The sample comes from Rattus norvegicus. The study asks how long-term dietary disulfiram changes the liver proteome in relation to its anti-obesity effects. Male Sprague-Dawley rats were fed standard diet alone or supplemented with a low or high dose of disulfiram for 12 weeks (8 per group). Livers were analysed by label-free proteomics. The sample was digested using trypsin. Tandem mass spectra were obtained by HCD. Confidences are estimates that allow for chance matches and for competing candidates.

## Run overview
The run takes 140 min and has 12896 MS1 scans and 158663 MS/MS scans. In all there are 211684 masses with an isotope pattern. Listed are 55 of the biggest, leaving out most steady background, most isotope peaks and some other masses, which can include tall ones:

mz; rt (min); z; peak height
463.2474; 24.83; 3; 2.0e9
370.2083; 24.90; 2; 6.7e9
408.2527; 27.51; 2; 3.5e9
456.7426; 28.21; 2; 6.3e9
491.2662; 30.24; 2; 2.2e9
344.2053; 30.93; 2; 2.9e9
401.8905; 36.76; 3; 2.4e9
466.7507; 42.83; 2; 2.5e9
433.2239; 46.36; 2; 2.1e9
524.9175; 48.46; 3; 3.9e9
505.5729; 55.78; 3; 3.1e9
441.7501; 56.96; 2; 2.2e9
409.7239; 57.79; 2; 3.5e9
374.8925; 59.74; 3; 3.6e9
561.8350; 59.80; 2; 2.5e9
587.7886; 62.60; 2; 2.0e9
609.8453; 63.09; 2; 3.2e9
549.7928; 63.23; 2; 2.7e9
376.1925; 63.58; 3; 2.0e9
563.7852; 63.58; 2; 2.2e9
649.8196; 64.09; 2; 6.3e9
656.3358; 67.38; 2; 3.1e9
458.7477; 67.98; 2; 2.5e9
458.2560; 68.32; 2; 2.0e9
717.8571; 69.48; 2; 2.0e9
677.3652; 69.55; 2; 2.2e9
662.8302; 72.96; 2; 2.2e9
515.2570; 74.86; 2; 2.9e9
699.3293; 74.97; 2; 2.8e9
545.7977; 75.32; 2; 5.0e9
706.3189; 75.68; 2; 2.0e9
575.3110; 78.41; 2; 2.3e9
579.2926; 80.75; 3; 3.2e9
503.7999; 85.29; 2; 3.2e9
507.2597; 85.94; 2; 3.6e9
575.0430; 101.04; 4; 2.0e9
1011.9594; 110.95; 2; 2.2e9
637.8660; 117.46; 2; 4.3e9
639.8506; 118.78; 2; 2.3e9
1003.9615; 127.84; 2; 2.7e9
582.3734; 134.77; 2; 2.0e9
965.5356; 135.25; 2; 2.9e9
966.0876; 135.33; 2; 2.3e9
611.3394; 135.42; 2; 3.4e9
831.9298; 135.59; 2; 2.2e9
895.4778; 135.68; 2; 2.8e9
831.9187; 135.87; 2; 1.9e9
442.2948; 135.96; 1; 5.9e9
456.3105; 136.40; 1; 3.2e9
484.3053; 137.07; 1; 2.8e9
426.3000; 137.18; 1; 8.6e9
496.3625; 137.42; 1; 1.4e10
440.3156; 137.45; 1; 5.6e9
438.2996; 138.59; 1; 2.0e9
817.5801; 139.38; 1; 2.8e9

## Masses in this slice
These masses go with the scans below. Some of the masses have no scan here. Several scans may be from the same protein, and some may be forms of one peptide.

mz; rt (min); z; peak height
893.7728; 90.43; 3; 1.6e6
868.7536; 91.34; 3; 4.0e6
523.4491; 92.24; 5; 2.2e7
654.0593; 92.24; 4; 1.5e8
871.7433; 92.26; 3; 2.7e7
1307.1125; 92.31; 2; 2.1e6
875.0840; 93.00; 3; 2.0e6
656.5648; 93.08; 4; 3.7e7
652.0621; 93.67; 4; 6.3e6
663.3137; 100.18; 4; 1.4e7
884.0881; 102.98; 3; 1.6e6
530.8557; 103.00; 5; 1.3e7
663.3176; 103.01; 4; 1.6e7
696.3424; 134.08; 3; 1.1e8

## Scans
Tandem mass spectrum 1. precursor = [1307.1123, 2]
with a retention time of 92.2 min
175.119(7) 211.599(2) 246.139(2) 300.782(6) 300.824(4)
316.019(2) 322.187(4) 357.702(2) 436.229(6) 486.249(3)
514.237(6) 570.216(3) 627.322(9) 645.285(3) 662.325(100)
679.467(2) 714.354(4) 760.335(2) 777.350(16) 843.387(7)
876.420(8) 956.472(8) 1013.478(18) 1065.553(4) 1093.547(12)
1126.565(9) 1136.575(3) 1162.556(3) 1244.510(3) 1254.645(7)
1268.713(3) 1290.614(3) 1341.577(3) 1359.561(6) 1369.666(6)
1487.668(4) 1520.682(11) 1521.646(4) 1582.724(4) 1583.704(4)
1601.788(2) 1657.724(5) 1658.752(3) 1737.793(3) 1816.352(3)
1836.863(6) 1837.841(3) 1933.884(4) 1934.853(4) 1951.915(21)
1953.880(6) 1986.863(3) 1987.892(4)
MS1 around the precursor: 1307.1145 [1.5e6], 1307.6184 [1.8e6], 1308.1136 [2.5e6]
What each peak is:
  175.119 y1
  322.187 y2
  436.229 y3
  514.237 b5
  627.322 b6
  662.325 y5
  714.354 b7
  760.335 y6-NH3
  777.350 y6
  843.387 b8
  876.420 y7
  956.472 b9
  1013.478 y8
  1093.547 b10
  1126.565 y9
  1254.645 y10
  1359.561 b12
  1369.666 y11
  1487.668 b13
  1520.682 y12
  1582.724 b14-H2O
  1583.704 b14-NH3
  1657.724 y13
  1737.793 b15
  1836.863 b16
  1933.884 b17-H2O
  1934.853 b17-NH3
  1951.915 b17
  1986.863 y16
Candidates:
  GTFAHLSELHC[Trioxidation]DKLHVDPENFR - very likely

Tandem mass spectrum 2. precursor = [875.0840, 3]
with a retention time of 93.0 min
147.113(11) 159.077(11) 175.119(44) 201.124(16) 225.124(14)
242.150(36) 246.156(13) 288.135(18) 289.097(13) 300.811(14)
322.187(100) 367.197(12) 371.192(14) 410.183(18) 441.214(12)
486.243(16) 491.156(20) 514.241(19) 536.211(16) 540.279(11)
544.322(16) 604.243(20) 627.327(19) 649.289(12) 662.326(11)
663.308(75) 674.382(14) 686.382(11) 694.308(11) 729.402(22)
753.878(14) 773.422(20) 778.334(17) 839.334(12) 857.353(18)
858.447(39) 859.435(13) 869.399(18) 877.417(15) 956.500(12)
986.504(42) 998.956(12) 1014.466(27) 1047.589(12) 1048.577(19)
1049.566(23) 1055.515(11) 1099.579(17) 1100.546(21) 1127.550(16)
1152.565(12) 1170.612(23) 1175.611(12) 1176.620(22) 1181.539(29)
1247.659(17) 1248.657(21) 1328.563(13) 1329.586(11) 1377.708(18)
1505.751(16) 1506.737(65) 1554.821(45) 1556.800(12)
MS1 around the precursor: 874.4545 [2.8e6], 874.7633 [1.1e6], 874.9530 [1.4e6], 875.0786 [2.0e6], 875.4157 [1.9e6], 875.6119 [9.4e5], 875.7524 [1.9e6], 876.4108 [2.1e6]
Relative to scan 1, the neutral mass is about 10.02 Da heavier. The peaks in common include scan 1's b5, b6, y1 and y2.
What each peak is:
  159.077 b2
  175.119 y1
  288.135 b3-H2O
  322.187 y2
  486.243 a5
  514.241 b5
  627.327 b6
  663.308 y5
  778.334 y6
  869.399 parent-NH3 3+
  877.417 y7
  956.500 b9
  998.956 y16 2+
  1014.466 y8
  1055.515 y17 2+
  1127.550 y9
Candidates:
  GTFAHLSELHC[Carbamidomethyl]DKLHVDPEN[Deamidated]FR - near certain

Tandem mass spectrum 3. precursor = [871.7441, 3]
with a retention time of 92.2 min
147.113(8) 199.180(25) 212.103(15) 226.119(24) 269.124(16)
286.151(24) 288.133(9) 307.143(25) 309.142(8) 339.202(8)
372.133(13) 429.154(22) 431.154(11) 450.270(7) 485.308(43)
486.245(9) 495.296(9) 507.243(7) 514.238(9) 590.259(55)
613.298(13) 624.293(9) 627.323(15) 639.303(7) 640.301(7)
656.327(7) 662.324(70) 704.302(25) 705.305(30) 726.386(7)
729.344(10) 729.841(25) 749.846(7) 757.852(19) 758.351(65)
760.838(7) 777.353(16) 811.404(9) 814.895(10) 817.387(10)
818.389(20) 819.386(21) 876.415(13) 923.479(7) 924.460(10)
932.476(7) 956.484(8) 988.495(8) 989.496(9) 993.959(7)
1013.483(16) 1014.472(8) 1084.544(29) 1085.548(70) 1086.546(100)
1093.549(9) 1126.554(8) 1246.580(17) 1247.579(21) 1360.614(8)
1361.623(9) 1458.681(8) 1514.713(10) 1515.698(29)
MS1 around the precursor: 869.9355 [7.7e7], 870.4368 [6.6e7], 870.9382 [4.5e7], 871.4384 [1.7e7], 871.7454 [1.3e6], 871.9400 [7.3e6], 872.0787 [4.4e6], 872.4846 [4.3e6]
What each peak is:
  288.133 b3-H2O
  486.245 a5
  507.243 y8 2+
  514.238 b5
  627.323 b6
  662.324 y5
  760.838 y12 2+
  777.353 y6
  876.415 y7
  956.484 b9
  993.959 y16 2+
  1013.483 y8
  1093.549 b10
  1126.554 y9
Candidates:
  GTFAHLSELHC[Trioxidation]DKLHVDPENFR - toss-up

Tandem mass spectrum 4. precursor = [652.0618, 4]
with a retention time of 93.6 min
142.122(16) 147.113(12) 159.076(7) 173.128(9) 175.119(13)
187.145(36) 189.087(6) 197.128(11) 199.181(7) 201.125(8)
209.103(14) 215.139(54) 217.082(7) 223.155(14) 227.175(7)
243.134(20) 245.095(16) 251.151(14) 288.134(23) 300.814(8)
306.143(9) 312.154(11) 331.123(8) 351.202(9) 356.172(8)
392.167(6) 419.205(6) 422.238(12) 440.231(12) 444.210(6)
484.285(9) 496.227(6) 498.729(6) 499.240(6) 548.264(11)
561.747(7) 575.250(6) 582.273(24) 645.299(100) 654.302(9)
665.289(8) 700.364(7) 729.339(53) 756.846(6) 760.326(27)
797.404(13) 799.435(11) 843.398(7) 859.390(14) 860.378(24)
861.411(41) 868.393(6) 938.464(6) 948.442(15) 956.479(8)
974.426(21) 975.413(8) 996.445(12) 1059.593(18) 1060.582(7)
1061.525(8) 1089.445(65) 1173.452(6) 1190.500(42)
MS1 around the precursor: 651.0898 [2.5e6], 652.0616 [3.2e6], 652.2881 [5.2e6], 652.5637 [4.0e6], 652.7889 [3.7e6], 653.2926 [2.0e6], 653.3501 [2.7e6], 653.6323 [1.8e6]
Relative to scan 1, the neutral mass is about 7.99 Da lighter. Recurring here: scan 1's b8, b9 and y1.
What each peak is:
  159.076 b2
  175.119 y1
  288.134 b3-H2O
  306.143 b3
  312.154 VDP internal
  356.172 FAH internal
  419.205 y3
  496.227 b5-H2O
  498.729 y8 2+
  645.299 y5
  756.846 y12 2+
  760.326 y6
  843.398 b8
  859.390 y7
  938.464 b9-H2O
  956.479 b9
  996.445 y8
Candidates:
  GTFAHLSELHC[Carbamidomethyl]DKLHVDPEN[Ammonia-loss]FR - likely

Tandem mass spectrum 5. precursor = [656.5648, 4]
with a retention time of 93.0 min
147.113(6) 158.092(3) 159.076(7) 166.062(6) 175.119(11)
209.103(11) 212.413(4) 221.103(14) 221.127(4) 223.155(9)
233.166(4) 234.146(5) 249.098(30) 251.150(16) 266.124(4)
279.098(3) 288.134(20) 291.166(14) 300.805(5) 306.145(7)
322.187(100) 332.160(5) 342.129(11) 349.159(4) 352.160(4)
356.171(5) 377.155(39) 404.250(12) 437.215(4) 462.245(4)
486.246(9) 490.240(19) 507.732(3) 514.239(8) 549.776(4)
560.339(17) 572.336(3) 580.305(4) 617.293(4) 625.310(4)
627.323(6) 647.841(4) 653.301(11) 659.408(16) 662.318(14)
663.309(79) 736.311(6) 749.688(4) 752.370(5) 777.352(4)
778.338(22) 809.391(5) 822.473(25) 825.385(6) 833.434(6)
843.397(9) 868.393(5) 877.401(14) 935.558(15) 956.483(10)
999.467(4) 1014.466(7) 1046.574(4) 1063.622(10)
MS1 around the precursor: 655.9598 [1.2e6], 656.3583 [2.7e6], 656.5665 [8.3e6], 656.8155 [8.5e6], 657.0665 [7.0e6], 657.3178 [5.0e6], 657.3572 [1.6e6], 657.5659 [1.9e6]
The same neutral mass as scan 2, at another charge and at about the same time. Recurring here: scan 2's b6, b9, y1, y2, y5, y6, y7 and y8.
What each peak is:
  158.092 y1-NH3
  159.076 b2
  175.119 y1
  209.103 AH internal
  223.155 HL-CO internal
  251.150 HL internal
  288.134 b3-H2O
  306.145 b3
  322.187 y2
  332.160 y5 2+
  342.129 DPE internal
  352.160 HVD internal
  356.171 FAH internal
  437.215 y3
  486.246 a5
  507.732 y8 2+
  514.239 b5
  627.323 b6
  663.309 y5
  749.688 y18 3+
  778.338 y6
  825.385 b8-H2O
  843.397 b8
  877.401 y7
  956.483 b9
  1014.466 y8
Candidates:
  GTFAHLSELHC[Carbamidomethyl]DKLHVDPEN[Deamidated]FR - near certain

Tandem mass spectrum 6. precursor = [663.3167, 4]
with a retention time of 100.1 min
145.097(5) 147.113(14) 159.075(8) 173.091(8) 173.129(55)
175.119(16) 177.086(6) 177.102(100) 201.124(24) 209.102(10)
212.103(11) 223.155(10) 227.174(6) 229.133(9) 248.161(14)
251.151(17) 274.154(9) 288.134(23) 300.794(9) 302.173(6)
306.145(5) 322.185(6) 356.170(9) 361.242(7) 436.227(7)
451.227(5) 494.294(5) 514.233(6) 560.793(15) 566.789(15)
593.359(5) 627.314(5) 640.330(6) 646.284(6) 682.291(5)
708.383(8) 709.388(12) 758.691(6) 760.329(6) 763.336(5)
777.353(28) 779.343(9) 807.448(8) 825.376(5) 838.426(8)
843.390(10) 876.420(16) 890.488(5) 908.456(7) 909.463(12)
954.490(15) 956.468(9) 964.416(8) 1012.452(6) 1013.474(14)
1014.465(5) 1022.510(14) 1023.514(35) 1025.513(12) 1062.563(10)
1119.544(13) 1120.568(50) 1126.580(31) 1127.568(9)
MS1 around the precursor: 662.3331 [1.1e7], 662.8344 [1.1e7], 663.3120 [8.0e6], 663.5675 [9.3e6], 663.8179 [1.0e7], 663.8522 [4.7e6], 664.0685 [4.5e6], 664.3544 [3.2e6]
Relative to scan 2, this peptide measures about 27.01 Da heavier. Shared peaks include scan 2's b2, b5, b6, y1 and y2. Moved by the same mass, divided by the ion's charge: scan 2's y16 2+ to 1012.452.
What each peak is:
  159.075 b2
  175.119 y1
  288.134 b3-H2O
  306.145 b3
  322.185 y2
  356.170 FAH internal
  436.227 y3
  514.233 b5
  627.314 b6
  758.691 y18 3+
  760.329 y6-NH3
  777.353 y6
  779.343 y12 2+
  825.376 b8-H2O
  843.390 b8
  876.420 y7
  956.468 b9
  1012.452 y16 2+
  1013.474 y8
  1126.580 y9
Candidates:
  GTFAHLSELHC[Carbamidomethyl]DK[Formyl]LHVDPENFR - likely
  GTFAHLS[Formyl]ELHC[Carbamidomethyl]DKLHVDPENFR - long shot
The fragments leave the site open.

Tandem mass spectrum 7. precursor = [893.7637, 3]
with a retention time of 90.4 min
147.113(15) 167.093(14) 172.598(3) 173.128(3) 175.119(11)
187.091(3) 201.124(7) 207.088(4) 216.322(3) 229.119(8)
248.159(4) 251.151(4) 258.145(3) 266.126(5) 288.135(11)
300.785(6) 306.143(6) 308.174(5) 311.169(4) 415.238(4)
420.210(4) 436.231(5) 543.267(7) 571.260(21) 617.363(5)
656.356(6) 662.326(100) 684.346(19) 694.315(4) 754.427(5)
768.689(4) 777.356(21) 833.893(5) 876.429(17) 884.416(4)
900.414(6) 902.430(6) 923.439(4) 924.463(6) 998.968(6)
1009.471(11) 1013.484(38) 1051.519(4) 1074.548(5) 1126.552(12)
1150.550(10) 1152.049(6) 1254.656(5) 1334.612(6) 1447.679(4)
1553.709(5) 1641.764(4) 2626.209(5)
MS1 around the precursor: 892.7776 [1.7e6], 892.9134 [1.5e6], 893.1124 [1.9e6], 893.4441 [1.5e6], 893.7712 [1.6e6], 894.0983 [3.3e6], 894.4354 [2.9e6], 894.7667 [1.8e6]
Compared with scan 1, this peptide measures about 66.06 Da heavier. The peaks in common include that scan's y1, y3, y5, y6, y7, y8, y9 and y10. Shifted by that mass: scan 1's b13 to 1553.709.
What each peak is:
  173.128 LS-CO internal
  175.119 y1
  201.124 LS internal
  251.151 LH internal
  266.126 AH[Carbamidomethyl] internal
  288.135 b3-H2O
  306.143 b3
  436.231 y3
  543.267 a5
  571.260 b5
  662.326 y5
  684.346 b6
  777.356 y6
  833.893 b14 2+
  876.429 y7
  900.414 b8
  902.430 b15 2+
  1009.471 b17 2+
  1013.484 y8
  1126.552 y9
  1150.550 b10
  1152.049 y18 2+
  1254.656 y10
  1553.709 b13
Candidates:
  GTFAH[Carbamidomethyl]LSELHC[Carbamidomethyl]DKLHVDPENFR - very likely

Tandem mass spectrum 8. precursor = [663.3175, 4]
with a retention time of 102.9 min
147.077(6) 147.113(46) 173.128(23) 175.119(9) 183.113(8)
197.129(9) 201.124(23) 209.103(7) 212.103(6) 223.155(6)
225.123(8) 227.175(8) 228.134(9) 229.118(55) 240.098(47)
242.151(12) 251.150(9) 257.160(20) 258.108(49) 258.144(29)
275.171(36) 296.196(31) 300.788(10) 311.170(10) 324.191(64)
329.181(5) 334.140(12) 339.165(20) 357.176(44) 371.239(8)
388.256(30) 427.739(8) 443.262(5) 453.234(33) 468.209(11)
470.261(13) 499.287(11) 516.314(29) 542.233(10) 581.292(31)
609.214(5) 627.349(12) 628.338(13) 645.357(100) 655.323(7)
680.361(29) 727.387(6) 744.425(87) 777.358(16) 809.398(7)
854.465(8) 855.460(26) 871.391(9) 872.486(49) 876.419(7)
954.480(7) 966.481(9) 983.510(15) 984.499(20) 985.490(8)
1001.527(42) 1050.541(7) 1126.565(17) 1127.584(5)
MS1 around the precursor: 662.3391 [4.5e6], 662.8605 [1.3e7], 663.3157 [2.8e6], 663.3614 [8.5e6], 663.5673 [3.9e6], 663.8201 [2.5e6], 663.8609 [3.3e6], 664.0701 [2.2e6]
What each peak is:
  175.119 y1
  334.140 b3
  542.233 b5
  655.323 b6
  777.358 y6
  871.391 b8
  876.419 y7
  966.481 b9-H2O
  1126.565 y9
Candidates:
  [Formyl]-GTFAHLSELHC[Carbamidomethyl]DKLHVDPENFR - long shot
  GT[Formyl]FAHLSELHC[Carbamidomethyl]DKLHVDPENFR - long shot
The fragments leave the site open.

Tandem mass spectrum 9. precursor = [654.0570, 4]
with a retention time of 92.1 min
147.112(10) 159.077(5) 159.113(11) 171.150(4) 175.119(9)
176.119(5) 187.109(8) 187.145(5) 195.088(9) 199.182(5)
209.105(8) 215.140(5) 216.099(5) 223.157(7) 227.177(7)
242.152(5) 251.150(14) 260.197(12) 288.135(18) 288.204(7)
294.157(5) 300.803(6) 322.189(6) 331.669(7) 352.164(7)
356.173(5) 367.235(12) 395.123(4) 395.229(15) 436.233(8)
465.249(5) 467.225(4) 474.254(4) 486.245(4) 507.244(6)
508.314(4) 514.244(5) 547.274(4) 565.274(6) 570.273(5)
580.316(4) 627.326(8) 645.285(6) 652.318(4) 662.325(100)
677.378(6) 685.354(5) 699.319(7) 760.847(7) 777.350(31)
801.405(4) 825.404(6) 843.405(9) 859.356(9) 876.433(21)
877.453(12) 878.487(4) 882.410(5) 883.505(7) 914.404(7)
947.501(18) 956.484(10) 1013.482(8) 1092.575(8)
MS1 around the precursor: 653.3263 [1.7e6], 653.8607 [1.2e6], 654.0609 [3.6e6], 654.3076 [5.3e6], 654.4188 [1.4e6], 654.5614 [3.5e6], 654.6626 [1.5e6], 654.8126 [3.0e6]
Same neutral mass as scan 1, in a different charge state and at about the same time. Shared peaks include that scan's b9, y1, y2, y3, y5, y6, y7 and y8.
What each peak is:
  159.077 b2
  175.119 y1
  209.105 AH internal
  223.157 HL-CO internal
  251.150 HL internal
  288.135 b3-H2O
  322.189 y2
  331.669 y5 2+
  352.164 HVD internal
  356.173 FAH internal
  395.123 C[Trioxidation]DK internal
  436.233 y3
  465.249 LHVD internal
  467.225 HLSE internal
  486.245 a5
  507.244 y8 2+
  514.244 b5
  547.274 b10 2+
  565.274 y4
  627.326 b6
  662.325 y5
  685.354 y11 2+
  760.847 y12 2+
  777.350 y6
  825.404 b8-H2O
  843.405 b8
  876.433 y7
  956.484 b9
  1013.482 y8
Candidates:
  GTFAHLSELHC[Trioxidation]DKLHVDPENFR - very likely

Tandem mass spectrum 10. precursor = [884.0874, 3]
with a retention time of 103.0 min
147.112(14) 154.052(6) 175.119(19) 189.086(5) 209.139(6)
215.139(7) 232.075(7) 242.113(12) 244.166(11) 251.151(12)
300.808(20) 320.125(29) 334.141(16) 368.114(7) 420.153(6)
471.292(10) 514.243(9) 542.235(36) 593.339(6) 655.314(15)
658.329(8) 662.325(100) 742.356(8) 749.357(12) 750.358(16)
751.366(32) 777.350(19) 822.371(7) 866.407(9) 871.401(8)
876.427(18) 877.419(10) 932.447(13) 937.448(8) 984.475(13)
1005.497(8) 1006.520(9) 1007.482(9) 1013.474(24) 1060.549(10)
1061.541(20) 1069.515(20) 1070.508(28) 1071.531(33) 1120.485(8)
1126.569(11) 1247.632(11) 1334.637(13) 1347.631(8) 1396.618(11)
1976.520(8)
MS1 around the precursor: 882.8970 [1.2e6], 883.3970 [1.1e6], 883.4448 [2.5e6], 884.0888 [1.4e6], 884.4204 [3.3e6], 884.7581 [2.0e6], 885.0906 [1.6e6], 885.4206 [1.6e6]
Against scan 7, this peptide measures about 29.03 Da lighter. The peaks in common include that scan's y1, y5, y6, y7, y8 and y9. Moved by the same mass: scan 7's b5 to 542.235, b6 to 655.314, b8 to 871.401.
What each peak is:
  175.119 y1
  334.141 b3
  514.243 a5
  542.235 b5
  655.314 b6
  662.325 y5
  742.356 b7
  777.350 y6
  871.401 b8
  876.427 y7
  937.448 b16 2+
  984.475 b9
  1013.474 y8
  1126.569 y9
  1396.618 b12
Candidates:
  [Formyl]-GTFAHLSELHC[Carbamidomethyl]DKLHVDPENFR - very likely

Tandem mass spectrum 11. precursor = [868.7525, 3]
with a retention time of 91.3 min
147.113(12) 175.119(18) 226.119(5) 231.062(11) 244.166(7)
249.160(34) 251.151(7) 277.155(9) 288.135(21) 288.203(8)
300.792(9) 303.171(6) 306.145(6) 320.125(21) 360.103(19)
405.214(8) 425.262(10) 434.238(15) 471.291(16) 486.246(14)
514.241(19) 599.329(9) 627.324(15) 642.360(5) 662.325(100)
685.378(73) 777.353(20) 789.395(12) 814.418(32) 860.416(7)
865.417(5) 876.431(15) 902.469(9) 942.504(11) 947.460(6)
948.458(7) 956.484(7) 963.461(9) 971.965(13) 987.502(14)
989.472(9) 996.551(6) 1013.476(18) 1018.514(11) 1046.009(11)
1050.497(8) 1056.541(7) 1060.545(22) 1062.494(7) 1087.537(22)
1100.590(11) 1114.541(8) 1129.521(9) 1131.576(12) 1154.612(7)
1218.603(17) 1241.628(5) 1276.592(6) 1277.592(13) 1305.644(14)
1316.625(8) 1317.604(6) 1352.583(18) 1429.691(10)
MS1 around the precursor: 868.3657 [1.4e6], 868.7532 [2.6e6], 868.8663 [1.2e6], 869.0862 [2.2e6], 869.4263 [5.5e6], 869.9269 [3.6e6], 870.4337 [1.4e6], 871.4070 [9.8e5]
What each peak is:
  175.119 y1
  288.135 b3-H2O
  306.145 b3
  486.246 a5
  514.241 b5
  599.329 a6
  627.324 b6
  662.325 y5
  777.353 y6
  876.431 y7
  956.484 b9
  963.461 b17-NH3 2+
  971.965 b17 2+
  989.472 y16 2+
  1013.476 y8
  1046.009 y17 2+
  1114.541 y18 2+
Candidates:
  GTFAHLSELHC[Carbamidomethyl]D[Dehydrated]KLHVDPENFR - long shot

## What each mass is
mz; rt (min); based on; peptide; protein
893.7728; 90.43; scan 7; GTFAH[Carbamidomethyl]LSELHC[Carbamidomethyl]DKLHVDPENFR; Hbb (or a close relative)
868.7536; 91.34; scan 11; GTFAHLSELHC[Carbamidomethyl]D[Dehydrated]KLHVDPENFR (only a guess); Hbb (or a close relative), if the peptide is right
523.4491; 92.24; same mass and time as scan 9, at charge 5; GTFAHLSELHC[Trioxidation]DKLHVDPENFR; Hbb (or a close relative)
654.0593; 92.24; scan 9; GTFAHLSELHC[Trioxidation]DKLHVDPENFR; Hbb (or a close relative)
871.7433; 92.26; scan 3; GTFAHLSELHC[Trioxidation]DKLHVDPENFR (only a guess); Hbb (or a close relative), if the peptide is right
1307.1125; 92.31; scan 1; GTFAHLSELHC[Trioxidation]DKLHVDPENFR; Hbb (or a close relative)
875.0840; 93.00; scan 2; GTFAHLSELHC[Carbamidomethyl]DKLHVDPEN[Deamidated]FR; Hbb (or a close relative)
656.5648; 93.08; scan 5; GTFAHLSELHC[Carbamidomethyl]DKLHVDPEN[Deamidated]FR; Hbb (or a close relative)
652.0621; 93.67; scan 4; GTFAHLSELHC[Carbamidomethyl]DKLHVDPEN[Ammonia-loss]FR (uncertain); Hbb (or a close relative), if the peptide is right
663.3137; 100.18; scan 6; GTFAHLSELHC[Carbamidomethyl]DK[Formyl]LHVDPENFR (site uncertain); Hbb (or a close relative)
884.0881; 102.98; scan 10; [Formyl]-GTFAHLSELHC[Carbamidomethyl]DKLHVDPENFR; Hbb (or a close relative)
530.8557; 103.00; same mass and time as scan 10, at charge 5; [Formyl]-GTFAHLSELHC[Carbamidomethyl]DKLHVDPENFR; Hbb (or a close relative)
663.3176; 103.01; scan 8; [Formyl]-GTFAHLSELHC[Carbamidomethyl]DKLHVDPENFR (only a guess); Hbb (or a close relative), if the peptide is right
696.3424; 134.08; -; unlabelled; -